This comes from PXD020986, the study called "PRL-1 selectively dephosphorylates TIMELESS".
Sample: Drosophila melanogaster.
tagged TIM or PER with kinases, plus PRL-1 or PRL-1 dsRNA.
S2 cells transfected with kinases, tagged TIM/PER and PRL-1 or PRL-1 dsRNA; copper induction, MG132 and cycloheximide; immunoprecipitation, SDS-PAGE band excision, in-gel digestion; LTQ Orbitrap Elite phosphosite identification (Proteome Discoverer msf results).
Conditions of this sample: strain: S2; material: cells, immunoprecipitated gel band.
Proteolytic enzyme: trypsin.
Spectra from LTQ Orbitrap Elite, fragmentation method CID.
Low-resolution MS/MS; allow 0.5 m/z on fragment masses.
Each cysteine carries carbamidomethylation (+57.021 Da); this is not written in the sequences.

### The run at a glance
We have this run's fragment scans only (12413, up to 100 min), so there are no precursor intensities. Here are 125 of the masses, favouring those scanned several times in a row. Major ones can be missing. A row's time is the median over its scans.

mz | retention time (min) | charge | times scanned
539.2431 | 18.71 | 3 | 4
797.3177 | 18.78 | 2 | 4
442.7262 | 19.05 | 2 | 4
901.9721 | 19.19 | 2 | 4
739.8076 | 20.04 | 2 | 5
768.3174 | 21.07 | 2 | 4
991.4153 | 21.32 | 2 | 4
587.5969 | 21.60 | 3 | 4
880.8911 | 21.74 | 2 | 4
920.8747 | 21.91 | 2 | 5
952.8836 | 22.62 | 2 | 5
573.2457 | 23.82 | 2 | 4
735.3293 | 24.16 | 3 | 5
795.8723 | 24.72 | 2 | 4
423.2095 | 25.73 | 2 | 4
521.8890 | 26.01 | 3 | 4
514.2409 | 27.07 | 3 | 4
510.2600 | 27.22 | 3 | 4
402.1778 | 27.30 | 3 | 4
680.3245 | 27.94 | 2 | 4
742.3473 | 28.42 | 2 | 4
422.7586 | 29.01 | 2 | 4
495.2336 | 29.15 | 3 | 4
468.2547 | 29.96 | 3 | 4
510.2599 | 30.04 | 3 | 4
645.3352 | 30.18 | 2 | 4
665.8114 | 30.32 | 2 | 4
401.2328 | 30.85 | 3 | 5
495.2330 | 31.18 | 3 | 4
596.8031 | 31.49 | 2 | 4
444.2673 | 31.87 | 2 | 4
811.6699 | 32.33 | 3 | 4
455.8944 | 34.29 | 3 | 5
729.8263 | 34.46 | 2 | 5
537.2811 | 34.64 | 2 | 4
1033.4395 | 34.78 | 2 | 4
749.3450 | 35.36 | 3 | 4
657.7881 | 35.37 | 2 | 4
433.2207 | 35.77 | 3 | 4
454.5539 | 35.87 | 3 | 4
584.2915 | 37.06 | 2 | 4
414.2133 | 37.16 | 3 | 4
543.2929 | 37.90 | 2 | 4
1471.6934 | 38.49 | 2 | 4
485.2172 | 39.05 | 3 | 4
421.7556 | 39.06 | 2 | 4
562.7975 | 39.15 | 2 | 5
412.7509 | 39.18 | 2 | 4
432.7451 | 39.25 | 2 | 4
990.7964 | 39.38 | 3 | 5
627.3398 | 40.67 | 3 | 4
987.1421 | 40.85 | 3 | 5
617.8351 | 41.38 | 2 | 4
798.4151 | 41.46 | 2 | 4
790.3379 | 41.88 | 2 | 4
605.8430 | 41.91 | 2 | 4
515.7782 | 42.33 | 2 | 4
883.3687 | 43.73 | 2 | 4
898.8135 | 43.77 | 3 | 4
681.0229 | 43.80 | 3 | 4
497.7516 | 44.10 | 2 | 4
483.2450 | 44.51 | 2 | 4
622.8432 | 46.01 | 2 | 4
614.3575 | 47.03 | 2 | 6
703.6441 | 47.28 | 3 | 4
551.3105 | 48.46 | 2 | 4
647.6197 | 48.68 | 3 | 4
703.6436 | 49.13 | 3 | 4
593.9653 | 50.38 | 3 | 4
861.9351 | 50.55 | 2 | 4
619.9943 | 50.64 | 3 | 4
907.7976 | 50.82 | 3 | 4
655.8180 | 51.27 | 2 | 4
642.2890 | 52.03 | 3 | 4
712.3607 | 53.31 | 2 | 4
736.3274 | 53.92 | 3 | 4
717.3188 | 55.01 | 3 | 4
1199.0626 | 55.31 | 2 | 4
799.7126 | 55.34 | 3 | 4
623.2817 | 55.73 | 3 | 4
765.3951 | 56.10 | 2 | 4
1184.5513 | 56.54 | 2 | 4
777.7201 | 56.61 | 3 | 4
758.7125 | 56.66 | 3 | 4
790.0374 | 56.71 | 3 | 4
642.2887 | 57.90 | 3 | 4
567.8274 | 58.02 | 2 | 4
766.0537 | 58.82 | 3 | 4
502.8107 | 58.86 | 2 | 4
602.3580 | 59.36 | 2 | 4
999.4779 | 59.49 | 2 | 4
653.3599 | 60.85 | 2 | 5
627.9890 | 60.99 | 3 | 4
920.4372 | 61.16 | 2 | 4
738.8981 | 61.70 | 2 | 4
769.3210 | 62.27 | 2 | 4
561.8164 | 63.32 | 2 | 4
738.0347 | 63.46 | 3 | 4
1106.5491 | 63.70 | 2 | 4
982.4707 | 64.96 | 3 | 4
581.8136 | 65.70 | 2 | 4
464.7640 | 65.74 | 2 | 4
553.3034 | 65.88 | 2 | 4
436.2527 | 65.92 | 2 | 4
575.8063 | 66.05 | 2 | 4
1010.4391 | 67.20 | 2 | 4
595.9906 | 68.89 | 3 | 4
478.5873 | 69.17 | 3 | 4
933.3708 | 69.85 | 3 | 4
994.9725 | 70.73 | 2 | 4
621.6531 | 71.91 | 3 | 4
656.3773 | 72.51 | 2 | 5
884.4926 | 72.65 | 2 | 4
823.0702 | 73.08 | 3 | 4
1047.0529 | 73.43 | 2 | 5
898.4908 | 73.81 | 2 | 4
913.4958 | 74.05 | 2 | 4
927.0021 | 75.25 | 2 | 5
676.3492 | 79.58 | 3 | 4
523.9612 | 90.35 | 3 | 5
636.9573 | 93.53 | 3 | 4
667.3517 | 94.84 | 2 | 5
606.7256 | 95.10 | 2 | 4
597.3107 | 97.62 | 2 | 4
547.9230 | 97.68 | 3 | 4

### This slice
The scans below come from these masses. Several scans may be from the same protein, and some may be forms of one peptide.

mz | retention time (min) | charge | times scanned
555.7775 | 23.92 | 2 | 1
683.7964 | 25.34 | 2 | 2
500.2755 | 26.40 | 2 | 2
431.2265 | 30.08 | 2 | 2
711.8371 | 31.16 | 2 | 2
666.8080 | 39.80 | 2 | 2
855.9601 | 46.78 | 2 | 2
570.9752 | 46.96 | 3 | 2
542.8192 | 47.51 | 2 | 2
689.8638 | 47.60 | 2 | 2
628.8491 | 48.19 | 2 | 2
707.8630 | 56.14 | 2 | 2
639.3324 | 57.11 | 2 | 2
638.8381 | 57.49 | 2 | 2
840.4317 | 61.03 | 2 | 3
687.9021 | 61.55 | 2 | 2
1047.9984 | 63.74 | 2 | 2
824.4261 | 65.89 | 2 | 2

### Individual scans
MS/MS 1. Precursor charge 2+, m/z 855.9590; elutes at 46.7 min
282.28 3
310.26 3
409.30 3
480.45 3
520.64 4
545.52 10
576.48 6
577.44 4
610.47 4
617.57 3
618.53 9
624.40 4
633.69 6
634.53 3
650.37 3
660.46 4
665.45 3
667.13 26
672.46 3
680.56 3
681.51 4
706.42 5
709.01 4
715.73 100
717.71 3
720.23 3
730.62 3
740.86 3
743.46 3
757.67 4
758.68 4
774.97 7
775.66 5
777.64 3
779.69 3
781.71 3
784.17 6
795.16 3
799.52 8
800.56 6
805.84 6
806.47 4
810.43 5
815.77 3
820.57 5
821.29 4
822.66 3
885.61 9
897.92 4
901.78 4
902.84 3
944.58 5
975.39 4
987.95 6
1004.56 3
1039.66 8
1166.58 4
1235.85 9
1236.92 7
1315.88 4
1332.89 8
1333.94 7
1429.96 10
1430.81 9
Fragment ions:
545.52	y5
660.46	y6
757.67	y7
1039.66	y10
1235.85	y12
618.53	y12++
1332.89	y13
667.13	y13++
1429.96	y14
715.73	y14++
784.17	y15++
282.28	b3
672.46	b7
1166.58	b12
1315.88	y13-NH3
1236.92	y12 M+1
1333.94	y13 M+1
1430.81	y14 M+1
Proposed sequence: GSHPPPVGQPPDVVSLK - high

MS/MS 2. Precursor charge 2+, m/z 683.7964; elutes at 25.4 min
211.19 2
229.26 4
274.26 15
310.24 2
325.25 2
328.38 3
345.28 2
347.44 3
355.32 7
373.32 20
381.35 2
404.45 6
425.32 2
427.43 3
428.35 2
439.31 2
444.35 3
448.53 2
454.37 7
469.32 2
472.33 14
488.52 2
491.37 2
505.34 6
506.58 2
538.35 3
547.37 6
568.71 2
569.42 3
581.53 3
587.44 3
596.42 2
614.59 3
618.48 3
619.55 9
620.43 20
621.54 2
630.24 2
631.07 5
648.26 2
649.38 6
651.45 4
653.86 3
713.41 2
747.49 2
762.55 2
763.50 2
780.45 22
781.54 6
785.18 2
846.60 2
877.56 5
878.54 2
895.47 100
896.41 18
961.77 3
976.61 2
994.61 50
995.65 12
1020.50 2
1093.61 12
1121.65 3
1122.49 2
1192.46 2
Fragment ions:
347.44	y3
404.45	y4
505.34	y5
620.43	y6
780.45	y7
895.47	y8
994.61	y9
1093.61	y10
547.37	y10++
274.26	b3
373.32	b4
472.33	b5
587.44	b6
747.49	b7
1020.50	b10
1121.65	b11
1192.46	b12
229.26	y2-NH3
763.50	y7-NH3
877.56	y8-H2O
976.61	y9-H2O
355.32	b4-H2O
454.37	b5-H2O
569.42	b6-H2O
345.28	a4
444.35	a5
621.54	y6 M+1
781.54	y7 M+1
896.41	y8 M+1
995.65	y9 M+1
1122.49	b11 M+1
Proposed sequence: SGEVVDCDTGTAR - high

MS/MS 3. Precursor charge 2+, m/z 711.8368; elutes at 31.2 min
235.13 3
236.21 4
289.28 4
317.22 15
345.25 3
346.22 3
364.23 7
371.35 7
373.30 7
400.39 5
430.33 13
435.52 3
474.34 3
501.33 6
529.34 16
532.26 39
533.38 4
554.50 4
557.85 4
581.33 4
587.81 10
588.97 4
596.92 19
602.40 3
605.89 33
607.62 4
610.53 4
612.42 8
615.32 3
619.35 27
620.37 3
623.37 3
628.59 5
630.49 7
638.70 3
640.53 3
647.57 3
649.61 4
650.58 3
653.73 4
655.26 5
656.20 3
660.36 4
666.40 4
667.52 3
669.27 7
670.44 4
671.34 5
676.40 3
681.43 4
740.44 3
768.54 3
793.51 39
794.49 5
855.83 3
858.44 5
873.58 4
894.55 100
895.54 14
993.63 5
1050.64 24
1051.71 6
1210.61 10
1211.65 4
Fragment ions:
364.23	y3
532.26	y5
619.35	y6
793.51	y8
894.55	y9
993.63	y10
1050.64	y11
1210.61	y12
605.89	y12++
373.30	b3
430.33	b4
529.34	b5
630.49	b6
346.22	y3-H2O
596.92	y12-H2O++
612.42	b6-H2O
873.58	b9-H2O
345.25	a3
501.33	a5
533.38	y5 M+1
620.37	y6 M+1
794.49	y8 M+1
895.54	y9 M+1
1051.71	y11 M+1
1211.65	y12 M+1
Proposed sequence: LVCGVTSSSPACGK - high

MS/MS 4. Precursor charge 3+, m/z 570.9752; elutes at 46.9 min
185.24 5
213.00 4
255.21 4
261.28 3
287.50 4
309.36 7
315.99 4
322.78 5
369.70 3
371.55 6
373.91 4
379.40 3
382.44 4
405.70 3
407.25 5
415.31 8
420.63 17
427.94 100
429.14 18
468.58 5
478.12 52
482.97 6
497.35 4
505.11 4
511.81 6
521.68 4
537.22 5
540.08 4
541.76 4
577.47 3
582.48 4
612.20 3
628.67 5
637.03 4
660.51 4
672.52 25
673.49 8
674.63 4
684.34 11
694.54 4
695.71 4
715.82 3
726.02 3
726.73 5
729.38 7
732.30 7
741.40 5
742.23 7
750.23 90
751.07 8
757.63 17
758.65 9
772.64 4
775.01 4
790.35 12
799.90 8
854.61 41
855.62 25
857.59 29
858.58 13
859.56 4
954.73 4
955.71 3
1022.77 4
The same neutral mass as scan 1, in a different charge state and at about the same time. The peaks in common include that scan's b7, y6 and y7.
Fragment ions:
660.51	y6
757.63	y7
854.61	y8
427.94	y8++
672.52	b7
857.59	b9
954.73	b10
478.12	b10++
420.63	b9-H2O++
673.49	b7 M+1
758.65	y7 M+1
855.62	y8 M+1
858.58	b9 M+1
Proposed sequence: GSHPPPVGQPPDVVSLK - high

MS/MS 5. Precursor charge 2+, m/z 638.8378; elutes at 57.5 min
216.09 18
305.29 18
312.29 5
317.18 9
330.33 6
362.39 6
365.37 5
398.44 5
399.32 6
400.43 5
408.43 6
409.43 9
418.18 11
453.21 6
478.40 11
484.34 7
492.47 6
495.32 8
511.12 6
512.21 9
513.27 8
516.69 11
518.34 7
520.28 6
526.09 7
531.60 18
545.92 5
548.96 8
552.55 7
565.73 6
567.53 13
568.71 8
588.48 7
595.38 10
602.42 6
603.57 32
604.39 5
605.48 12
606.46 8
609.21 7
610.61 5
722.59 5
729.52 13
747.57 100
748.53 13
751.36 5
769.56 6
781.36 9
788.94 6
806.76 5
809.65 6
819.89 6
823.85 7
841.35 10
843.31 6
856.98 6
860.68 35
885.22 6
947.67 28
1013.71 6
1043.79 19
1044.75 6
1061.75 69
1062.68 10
Fragment ions:
305.29	y3
747.57	y7
860.68	y8
947.67	y9
1061.75	y10
595.38	y11++
216.09	b2
330.33	b3
1043.79	y10-H2O
312.29	b3-H2O
399.32	b4-H2O
531.60	y5 or y10++
729.52	y7-H2O or b7-NH3
748.53	y7 M+1
1062.68	y10 M+1
Proposed sequence: SQNSIESILSAK - high

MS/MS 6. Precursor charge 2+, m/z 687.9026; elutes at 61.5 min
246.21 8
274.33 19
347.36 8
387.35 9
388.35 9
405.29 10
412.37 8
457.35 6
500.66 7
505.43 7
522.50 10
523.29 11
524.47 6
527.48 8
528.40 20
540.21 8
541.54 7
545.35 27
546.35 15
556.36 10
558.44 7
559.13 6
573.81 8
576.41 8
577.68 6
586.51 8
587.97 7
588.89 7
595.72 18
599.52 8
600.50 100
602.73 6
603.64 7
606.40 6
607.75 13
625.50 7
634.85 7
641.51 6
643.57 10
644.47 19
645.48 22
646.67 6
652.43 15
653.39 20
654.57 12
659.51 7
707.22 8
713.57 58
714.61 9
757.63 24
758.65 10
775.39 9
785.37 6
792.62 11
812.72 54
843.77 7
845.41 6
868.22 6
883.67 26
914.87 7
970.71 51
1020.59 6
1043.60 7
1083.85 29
Fragment ions:
347.36	y3
600.50	y6
713.57	y7
812.72	y8
883.67	y9
970.71	y10
1083.85	y11
405.29	b3
775.39	b7
274.33	b2-H2O
387.35	b3-H2O
545.35	b5-H2O
644.47	b6-H2O
645.48	b6-NH3
646.67	b6-NH3 M+1
714.61	y7 M+1
Proposed sequence: QYISAVIPGVSIK - high

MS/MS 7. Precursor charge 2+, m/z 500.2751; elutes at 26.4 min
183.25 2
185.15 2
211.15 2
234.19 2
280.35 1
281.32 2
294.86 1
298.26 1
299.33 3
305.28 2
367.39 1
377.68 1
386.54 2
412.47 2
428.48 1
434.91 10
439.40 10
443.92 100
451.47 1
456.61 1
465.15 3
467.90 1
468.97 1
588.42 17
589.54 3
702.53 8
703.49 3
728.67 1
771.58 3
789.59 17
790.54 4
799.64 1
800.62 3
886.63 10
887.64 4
Fragment ions:
588.42	y6
702.53	y7
789.59	y8
886.63	y9
443.92	y9++
211.15	b2
412.47	b4
771.58	y8-H2O
434.91	y9-H2O++
281.32	b3-NH3
183.25	a2
589.54	y6 M+1
703.49	y7 M+1
790.54	y8 M+1
887.64	y9 M+1
Proposed sequence: IPSNPSVASK - high

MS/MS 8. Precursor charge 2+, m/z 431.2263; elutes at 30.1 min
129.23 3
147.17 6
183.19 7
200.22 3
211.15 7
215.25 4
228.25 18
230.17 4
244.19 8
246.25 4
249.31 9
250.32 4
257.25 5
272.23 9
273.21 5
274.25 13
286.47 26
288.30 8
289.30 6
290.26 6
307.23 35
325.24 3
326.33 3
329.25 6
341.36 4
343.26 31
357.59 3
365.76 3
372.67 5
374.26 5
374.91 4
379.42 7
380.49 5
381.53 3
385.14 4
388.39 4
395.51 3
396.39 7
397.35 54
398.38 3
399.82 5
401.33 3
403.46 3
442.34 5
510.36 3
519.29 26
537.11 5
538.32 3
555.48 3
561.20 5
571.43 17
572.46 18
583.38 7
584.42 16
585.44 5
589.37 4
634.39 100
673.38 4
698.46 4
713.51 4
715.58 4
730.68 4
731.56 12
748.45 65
Fragment ions:
147.17	y1
307.23	y2
519.29	y4
634.39	y5
748.45	y6
228.25	b2
343.26	b3
442.34	b4
555.48	b5
211.15	b2-NH3
325.24	b3-H2O
698.46	b6-NH3
200.22	a2
Proposed sequence: INDVICK - high

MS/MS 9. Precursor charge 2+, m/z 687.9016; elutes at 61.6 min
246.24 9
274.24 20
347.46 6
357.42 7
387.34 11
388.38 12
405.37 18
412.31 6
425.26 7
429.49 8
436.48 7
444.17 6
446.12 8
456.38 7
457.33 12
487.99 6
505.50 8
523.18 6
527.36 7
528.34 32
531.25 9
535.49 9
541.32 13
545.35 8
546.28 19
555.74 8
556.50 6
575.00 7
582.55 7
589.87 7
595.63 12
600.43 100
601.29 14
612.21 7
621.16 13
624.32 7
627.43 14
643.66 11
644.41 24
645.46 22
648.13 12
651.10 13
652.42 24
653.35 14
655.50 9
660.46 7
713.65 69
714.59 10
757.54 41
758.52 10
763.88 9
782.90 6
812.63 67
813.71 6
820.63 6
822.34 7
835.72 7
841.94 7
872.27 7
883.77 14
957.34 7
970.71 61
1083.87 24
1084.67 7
Same precursor as scan 6 and at about the same time. Shared peaks include that scan's b3, y3, y6, y7, y8, y9, y10 and y11.
Fragment ions:
347.46	y3
600.43	y6
713.65	y7
357.42	y7++
812.63	y8
883.77	y9
970.71	y10
1083.87	y11
405.37	b3
429.49	y4-NH3
582.55	y6-H2O
274.24	b2-H2O
387.34	b3-H2O
388.38	b3-NH3
545.35	b5-H2O
546.28	b5-NH3
644.41	b6-H2O
757.54	b7-H2O
535.49	a5
601.29	y6 M+1
714.59	y7 M+1
813.71	y8 M+1
1084.67	y11 M+1
Proposed sequence: QYISAVIPGVSIK - high

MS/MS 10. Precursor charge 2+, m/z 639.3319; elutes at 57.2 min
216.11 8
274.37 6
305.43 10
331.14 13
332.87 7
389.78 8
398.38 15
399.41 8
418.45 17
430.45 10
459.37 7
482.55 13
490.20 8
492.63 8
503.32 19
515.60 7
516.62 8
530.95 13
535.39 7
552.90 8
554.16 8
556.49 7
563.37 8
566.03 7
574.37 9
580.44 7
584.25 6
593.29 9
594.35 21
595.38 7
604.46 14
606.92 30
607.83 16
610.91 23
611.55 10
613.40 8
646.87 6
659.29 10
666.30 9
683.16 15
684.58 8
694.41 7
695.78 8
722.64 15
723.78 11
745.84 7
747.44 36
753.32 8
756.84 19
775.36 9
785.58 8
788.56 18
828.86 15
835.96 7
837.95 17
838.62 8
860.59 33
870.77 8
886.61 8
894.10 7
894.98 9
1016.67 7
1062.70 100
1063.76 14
Relative to scan 5, this peptide measures about 0.99 Da heavier. The peaks in common include scan 5's b2, y3 and y8.
Fragment ions:
305.43	y3
418.45	y4
860.59	y8
1062.70	y10
216.11	b2
331.14	b3
503.32	a5
747.44	y7 or b7
1063.76	y10 M+1
Proposed sequence: SQN[Deamidated]SIESILSAK - high

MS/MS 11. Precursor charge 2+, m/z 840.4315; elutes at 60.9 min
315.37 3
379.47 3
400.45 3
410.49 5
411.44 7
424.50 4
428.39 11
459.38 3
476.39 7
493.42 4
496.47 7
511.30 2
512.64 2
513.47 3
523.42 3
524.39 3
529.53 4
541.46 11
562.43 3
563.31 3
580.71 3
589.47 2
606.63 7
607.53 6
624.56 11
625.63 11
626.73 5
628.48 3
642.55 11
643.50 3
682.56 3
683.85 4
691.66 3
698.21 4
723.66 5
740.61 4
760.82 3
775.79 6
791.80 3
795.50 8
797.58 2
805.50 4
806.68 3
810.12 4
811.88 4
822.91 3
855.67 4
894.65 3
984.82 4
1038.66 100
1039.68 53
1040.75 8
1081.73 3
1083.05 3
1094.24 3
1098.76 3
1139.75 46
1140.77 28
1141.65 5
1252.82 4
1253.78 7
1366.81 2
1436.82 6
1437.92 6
Fragment ions:
682.56	y5
797.58	y6
1038.66	y9
1139.75	y10
1252.82	y11
1366.81	y12
740.61	y13++
428.39	b4
541.46	b5
642.55	b6
1436.82	b13
410.49	b4-H2O
411.44	b4-NH3
523.42	b5-H2O
524.39	b5-NH3
624.56	b6-H2O
400.45	a4
513.47	a5
855.67	a9
643.50	b6 M+1
1039.68	y9 M+1
1140.77	y10 M+1
1437.92	b13 M+1
Proposed sequence: LSLNITPSGDFYQPK - high

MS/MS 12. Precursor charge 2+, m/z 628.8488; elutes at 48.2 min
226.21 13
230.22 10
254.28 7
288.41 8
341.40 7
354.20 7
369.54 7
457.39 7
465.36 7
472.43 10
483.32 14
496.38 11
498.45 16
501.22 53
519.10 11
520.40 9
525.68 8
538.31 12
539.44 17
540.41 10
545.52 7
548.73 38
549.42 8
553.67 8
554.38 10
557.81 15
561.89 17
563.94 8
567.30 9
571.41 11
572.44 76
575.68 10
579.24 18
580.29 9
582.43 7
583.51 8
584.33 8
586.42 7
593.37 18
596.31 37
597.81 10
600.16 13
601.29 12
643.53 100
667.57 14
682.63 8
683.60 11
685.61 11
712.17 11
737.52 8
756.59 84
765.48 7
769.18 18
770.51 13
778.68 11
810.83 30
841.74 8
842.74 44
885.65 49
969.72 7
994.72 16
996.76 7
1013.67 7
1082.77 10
Fragment ions:
288.41	y2
572.44	y5
643.53	y6
756.59	y7
885.65	y8
1013.67	y9
593.37	y11++
969.72	b10
1082.77	b11
554.38	y5-H2O
996.76	y9-NH3
226.21	b3-H2O
354.20	b4-H2O
483.32	b5-H2O
596.31	b6-H2O
586.42	a6
501.22	b5 or y4
Proposed sequence: AATQEIAANVLR - high

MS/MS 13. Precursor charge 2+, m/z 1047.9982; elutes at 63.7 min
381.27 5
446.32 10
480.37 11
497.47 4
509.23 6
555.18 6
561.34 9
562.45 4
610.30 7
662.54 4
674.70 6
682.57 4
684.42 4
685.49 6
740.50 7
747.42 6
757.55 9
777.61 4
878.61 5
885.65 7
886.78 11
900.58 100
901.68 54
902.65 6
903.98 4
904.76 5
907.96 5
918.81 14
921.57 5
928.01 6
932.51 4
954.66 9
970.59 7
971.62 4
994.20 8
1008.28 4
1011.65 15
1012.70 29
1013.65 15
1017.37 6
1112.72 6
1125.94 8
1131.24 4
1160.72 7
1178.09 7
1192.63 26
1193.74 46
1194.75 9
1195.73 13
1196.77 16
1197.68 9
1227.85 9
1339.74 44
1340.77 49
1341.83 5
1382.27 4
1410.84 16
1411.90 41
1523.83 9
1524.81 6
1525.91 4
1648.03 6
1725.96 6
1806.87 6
Fragment ions:
446.32	y4
561.34	y5
900.58	y8
1192.63	y10
1339.74	y11
1410.84	y12
1523.83	y13
685.49	b6
1195.73	b10
1011.65	y9-H2O
885.65	b8-H2O
562.45	y5 M+1
901.68	y8 M+1
1524.81	y13 M+1
Proposed sequence: IEQNSLAFYEPELDVGDR - fairly high

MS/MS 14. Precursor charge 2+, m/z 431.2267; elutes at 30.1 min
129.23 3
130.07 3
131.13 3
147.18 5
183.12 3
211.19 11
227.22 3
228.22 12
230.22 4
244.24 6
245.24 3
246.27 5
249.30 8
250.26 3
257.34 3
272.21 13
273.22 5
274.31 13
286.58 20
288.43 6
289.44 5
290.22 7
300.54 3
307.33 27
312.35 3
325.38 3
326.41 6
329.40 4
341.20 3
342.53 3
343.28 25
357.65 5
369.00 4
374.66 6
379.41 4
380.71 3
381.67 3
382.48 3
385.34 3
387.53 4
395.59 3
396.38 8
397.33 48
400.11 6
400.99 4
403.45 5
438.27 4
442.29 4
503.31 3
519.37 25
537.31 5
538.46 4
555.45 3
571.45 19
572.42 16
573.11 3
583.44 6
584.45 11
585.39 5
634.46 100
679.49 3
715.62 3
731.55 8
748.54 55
The same precursor as scan 8 and at about the same time. Recurring here: that scan's b3, b4, b5, y1, y2, y4, y5 and y6.
Fragment ions:
147.18	y1
307.33	y2
519.37	y4
634.46	y5
748.54	y6
228.22	b2
343.28	b3
442.29	b4
555.45	b5
129.23	y1-H2O
290.22	y2-NH3
211.19	b2-NH3
537.31	b5-H2O
Proposed sequence: INDVICK - fairly high

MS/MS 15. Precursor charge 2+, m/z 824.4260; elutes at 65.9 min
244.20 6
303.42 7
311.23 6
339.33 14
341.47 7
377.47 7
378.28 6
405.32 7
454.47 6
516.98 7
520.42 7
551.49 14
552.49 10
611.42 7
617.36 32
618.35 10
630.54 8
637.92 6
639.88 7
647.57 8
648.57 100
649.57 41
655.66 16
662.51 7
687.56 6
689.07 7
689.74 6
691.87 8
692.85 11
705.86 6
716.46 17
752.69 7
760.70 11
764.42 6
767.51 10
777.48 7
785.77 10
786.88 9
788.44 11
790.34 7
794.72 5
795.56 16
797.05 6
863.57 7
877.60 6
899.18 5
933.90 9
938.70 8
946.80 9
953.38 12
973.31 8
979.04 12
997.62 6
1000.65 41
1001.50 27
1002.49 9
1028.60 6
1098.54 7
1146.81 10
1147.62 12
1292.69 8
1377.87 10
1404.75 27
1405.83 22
Fragment ions:
244.20	y2
454.47	y4
551.49	y5
648.57	y6
785.77	y7
1146.81	y10
655.66	y11++
339.33	b3
617.36	b5
716.46	b6
863.57	b7
1000.65	b8
1404.75	b12
630.54	y6-H2O
311.23	a3
618.35	b5 M+1
649.57	y6 M+1
1001.50	b8 M+1
1405.83	b12 M+1
Proposed sequence: [Gln->pyro-Glu]-QQVYDVFHPPPLPK - high

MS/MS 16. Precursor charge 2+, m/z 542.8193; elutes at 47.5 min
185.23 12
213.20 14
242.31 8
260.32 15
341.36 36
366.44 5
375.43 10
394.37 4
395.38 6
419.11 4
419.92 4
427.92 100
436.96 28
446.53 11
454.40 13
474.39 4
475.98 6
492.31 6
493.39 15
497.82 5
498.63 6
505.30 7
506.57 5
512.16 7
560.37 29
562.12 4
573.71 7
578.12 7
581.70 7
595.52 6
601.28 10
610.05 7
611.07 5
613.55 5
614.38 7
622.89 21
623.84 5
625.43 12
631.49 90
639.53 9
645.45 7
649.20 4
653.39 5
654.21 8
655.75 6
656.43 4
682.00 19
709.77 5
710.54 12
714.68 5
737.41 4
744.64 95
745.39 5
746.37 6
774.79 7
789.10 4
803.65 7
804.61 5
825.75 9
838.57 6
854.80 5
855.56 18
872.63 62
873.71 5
Fragment ions:
260.32	y2
375.43	y3
446.53	y4
560.37	y5
631.49	y6
744.64	y7
872.63	y8
436.96	y8++
493.39	y9++
213.20	b2
341.36	b3
454.40	b4
639.53	b6
710.54	b7
242.31	y2-H2O
613.55	y6-H2O
855.56	y8-NH3
427.92	y8-H2O++
185.23	a2
873.71	y8 M+1
Proposed sequence: VLQLANADLK - high

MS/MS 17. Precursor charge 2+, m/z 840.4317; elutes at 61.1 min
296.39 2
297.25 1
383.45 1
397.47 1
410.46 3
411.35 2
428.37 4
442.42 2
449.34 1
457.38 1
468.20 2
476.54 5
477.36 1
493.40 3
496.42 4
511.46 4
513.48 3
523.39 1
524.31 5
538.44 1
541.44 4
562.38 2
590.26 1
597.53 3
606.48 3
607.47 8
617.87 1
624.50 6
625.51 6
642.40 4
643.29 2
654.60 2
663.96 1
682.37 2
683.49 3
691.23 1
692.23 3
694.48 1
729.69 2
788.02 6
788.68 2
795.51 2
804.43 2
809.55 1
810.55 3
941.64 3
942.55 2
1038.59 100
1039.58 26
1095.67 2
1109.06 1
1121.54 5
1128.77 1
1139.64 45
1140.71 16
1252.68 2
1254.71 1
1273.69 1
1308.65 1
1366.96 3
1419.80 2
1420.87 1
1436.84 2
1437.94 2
The same precursor as scan 11 and at about the same time. Shared peaks include scan 11's b4, b5, b6, b13, y5, y9 and y10.
Fragment ions:
682.37	y5
941.64	y8
1038.59	y9
1139.64	y10
428.37	b4
541.44	b5
642.40	b6
1436.84	b13
1121.54	y10-H2O
410.46	b4-H2O
524.31	b5-NH3
624.50	b6-H2O
513.48	a5
643.29	b6 M+1
942.55	y8 M+1
1039.58	y9 M+1
1140.71	y10 M+1
1437.94	b13 M+1
Proposed sequence: LSLNITPSGDFYQPK - high

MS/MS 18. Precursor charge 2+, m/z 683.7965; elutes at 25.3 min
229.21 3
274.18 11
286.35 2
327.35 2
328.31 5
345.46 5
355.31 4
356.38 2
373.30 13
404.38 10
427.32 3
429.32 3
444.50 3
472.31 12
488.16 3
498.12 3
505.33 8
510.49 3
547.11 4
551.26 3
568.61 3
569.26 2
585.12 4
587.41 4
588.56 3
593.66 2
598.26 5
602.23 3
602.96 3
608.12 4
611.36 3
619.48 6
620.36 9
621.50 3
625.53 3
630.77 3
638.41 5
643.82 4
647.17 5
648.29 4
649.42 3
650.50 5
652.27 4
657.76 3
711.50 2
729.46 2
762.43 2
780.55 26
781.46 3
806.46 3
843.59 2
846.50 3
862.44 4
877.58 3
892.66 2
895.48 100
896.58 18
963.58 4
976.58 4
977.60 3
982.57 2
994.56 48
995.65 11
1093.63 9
The same precursor as scan 2 and at about the same time. Recurring here: scan 2's b6, y4, y5, y6, y7, y8, y9 and y10.
Fragment ions:
404.38	y4
505.33	y5
620.36	y6
780.55	y7
895.48	y8
994.56	y9
1093.63	y10
274.18	b3
373.30	b4
472.31	b5
587.41	b6
862.44	b8
963.58	b9
229.21	y2-NH3
762.43	y7-H2O
976.58	y9-H2O
355.31	b4-H2O
729.46	b7-H2O
621.50	y6 M+1
781.46	y7 M+1
896.58	y8 M+1
995.65	y9 M+1
Proposed sequence: SGEVVDCDTGTAR - high

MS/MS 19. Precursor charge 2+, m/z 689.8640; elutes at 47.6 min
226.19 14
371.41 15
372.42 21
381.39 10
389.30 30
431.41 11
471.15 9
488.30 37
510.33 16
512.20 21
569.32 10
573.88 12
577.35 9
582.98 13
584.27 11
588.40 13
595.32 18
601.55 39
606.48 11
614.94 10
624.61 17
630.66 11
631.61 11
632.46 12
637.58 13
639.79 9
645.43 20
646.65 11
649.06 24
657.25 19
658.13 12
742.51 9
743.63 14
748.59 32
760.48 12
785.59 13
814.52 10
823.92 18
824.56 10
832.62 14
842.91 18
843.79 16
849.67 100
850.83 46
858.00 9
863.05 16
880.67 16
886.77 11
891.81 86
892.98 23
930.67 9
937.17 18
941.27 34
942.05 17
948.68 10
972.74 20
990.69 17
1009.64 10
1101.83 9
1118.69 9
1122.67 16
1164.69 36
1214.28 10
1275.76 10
Fragment ions:
389.30	y3
488.30	y4
601.55	y5
748.59	y6
849.67	y7
948.68	y8
1164.69	y10
582.98	y10++
431.41	b4
891.81	b8
990.69	b9
1118.69	b10
371.41	y3-H2O
372.42	y3-NH3
832.62	y7-NH3
930.67	y8-H2O
760.48	b7-H2O
972.74	b9-H2O
850.83	y7 M+1
892.98	b8 M+1
Proposed sequence: LTDTVTM[Oxidation]LVQNK - high

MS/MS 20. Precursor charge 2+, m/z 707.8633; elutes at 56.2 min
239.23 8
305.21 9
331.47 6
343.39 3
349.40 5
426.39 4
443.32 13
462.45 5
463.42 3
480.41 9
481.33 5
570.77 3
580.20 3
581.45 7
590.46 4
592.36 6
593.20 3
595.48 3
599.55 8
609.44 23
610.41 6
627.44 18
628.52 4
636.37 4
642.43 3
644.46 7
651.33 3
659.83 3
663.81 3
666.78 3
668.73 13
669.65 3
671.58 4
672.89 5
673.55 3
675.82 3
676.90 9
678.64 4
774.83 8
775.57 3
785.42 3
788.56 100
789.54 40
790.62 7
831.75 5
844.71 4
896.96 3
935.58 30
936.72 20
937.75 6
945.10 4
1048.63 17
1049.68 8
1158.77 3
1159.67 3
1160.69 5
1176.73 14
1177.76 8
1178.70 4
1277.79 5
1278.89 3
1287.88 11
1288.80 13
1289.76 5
Fragment ions:
443.32	y5
590.46	y6
788.56	y8
935.58	y9
1048.63	y10
1176.73	y11
1277.79	y12
239.23	b2
480.41	b4
627.44	b5
426.39	y5-NH3
1158.77	y11-H2O
349.40	b3-H2O
462.45	b4-H2O
609.44	b5-H2O
628.52	b5 M+1
789.54	y8 M+1
936.72	y9 M+1
1049.68	y10 M+1
1177.76	y11 M+1
1278.89	y12 M+1
Proposed sequence: HTQLFPTFGPGGR - high

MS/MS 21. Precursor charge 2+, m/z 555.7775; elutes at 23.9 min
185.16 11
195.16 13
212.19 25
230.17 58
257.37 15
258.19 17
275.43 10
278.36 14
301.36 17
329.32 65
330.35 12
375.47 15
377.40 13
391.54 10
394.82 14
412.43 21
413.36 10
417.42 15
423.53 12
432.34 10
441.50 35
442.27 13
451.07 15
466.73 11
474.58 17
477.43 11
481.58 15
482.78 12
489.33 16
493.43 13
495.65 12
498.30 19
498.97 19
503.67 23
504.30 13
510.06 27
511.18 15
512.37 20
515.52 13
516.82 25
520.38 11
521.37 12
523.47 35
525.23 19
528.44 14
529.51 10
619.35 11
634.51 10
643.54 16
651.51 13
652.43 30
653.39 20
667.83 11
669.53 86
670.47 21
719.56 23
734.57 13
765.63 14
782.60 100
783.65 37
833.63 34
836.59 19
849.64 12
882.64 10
Fragment ions:
275.43	y2
412.43	y3
669.53	y5
782.60	y6
441.50	y7++
230.17	b2
329.32	b3
836.59	b7
257.37	y2-H2O
651.51	y5-H2O
652.43	y5-NH3
212.19	b2-H2O
301.36	a3
670.47	y5 M+1
783.65	y6 M+1
Proposed sequence: DNVLQEHQK - fairly high

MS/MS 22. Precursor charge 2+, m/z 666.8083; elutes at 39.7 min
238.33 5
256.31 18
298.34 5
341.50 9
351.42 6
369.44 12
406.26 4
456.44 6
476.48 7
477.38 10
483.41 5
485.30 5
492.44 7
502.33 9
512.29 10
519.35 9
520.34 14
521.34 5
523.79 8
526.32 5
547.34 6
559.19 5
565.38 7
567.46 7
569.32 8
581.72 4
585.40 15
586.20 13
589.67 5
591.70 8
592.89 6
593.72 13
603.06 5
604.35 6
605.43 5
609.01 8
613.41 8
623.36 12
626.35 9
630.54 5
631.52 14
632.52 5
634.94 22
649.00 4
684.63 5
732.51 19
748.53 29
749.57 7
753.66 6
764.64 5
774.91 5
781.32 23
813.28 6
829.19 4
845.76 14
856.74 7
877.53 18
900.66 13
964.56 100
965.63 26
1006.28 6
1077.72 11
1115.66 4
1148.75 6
Fragment ions:
877.53	y7
964.56	y8
1077.72	y9
1148.75	y10
623.36	y11++
256.31	b3
369.44	b4
456.44	b5
1115.66	b10
238.33	b3-H2O
351.42	b4-H2O
585.40	y5 or b6
748.53	y6 or b7
965.63	y8 M+1
Proposed sequence: SPAISEYGM[Oxidation]YAK - high

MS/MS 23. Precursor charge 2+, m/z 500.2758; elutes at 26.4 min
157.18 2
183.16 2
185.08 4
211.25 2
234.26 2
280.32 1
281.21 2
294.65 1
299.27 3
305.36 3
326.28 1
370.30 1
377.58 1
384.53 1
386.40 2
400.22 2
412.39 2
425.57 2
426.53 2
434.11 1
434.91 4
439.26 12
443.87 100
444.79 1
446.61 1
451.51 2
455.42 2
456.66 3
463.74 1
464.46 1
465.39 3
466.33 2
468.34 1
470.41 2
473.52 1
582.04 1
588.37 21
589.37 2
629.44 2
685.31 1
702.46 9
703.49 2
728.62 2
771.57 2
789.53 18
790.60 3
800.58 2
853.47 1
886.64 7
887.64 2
The same precursor as scan 7 and at about the same time. The peaks in common include that scan's b2, y6, y7, y8, y9 and y9++.
Fragment ions:
305.36	y3
588.37	y6
702.46	y7
789.53	y8
886.64	y9
443.87	y9++
211.25	b2
771.57	y8-H2O
434.91	y9-H2O++
281.21	b3-NH3
589.37	y6 M+1
703.49	y7 M+1
790.60	y8 M+1
887.64	y9 M+1
Proposed sequence: IPSNPSVASK - high

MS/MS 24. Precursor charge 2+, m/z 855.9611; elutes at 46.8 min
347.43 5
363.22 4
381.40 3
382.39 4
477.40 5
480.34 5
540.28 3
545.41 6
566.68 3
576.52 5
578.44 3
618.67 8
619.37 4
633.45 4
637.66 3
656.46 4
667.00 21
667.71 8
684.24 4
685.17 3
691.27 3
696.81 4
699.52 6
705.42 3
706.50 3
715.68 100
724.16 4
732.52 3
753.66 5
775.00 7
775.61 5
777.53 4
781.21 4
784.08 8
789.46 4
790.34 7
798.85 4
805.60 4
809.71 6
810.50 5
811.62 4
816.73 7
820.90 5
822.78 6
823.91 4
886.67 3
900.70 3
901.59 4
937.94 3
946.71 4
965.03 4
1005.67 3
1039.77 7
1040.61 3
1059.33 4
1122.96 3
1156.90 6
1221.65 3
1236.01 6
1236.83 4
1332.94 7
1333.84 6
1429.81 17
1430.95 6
The same precursor as scan 1 and at about the same time. Shared peaks include that scan's y10, y12++, y13, y13++, y14, y14++ and y15++.
Fragment ions:
347.43	y3
1039.77	y10
618.67	y12++
1332.94	y13
667.00	y13++
1429.81	y14
715.68	y14++
784.08	y15++
1040.61	y10 M+1
1333.84	y13 M+1
1430.95	y14 M+1
Proposed sequence: GSHPPPVGQPPDVVSLK - high

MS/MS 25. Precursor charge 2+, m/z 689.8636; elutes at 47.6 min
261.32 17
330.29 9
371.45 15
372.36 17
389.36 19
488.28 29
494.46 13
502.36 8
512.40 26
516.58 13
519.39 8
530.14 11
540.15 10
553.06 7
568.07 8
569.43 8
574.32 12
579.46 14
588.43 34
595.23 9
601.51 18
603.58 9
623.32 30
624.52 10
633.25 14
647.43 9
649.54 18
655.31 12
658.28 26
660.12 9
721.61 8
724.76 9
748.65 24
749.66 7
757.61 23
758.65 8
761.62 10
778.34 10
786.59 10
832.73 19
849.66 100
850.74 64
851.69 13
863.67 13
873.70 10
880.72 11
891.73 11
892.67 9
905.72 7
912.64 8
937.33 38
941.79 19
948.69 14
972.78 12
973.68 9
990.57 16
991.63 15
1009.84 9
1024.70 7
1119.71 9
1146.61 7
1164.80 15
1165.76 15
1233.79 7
The same precursor as scan 19 and at about the same time. Recurring here: that scan's b9, y3, y4, y5, y6, y7, y8 and y10.
Fragment ions:
261.32	y2
389.36	y3
488.28	y4
601.51	y5
748.65	y6
849.66	y7
948.69	y8
1164.80	y10
330.29	b3
778.34	b7
891.73	b8
990.57	b9
371.45	y3-H2O
372.36	y3-NH3
1146.61	y10-H2O
512.40	b5-H2O
873.70	b8-H2O
972.78	b9-H2O
502.36	a5
749.66	y6 M+1
850.74	y7 M+1
973.68	b9-H2O M+1
Proposed sequence: LTDTVTM[Oxidation]LVQNK - high

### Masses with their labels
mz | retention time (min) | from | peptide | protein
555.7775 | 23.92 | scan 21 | DNVLQEHQK | Dlg5
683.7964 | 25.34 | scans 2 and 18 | SGEVVDCDTGTAR | Dlg5
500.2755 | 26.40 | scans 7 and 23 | IPSNPSVASK | Dlg5
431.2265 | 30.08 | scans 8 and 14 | INDVICK | Dlg5
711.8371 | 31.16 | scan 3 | LVCGVTSSSPACGK | Dlg5
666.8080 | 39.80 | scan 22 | SPAISEYGM[Oxidation]YAK | Dlg5
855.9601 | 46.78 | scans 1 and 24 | GSHPPPVGQPPDVVSLK | Dlg5
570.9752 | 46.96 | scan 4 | GSHPPPVGQPPDVVSLK | Dlg5
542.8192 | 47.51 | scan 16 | VLQLANADLK | Dlg5
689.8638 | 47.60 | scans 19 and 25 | LTDTVTM[Oxidation]LVQNK | Dlg5
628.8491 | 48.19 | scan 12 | AATQEIAANVLR | Dlg5
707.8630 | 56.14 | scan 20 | HTQLFPTFGPGGR | Dlg5
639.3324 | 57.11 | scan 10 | SQN[Deamidated]SIESILSAK | Dlg5
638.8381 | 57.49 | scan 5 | SQNSIESILSAK | Dlg5
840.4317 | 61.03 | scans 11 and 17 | LSLNITPSGDFYQPK | Dlg5
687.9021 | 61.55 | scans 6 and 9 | QYISAVIPGVSIK | Dlg5
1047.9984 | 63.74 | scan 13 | IEQNSLAFYEPELDVGDR | Dlg5
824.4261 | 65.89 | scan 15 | [Gln->pyro-Glu]-QQVYDVFHPPPLPK | Dlg5

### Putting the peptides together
- Scans 1, 2, 3, 4, 5, 6, 7, 8, 9, 10, 11, 12, 13, 14, 15, 16, 17, 18, 19, 20, 21, 22, 23, 24 and 25: 16 peptides of Discs large 5, isoform A (Dlg5, Q9VKG8). These scans cover residues 246-254, 282-291, 465-478, 481-487, 553-570, 885-899, 942-955, 971-1011, 1053-1065, 1170-1179, 1347-1358, 1567-1578, 1661-1673 and 1879-1891 of its 1916 residues.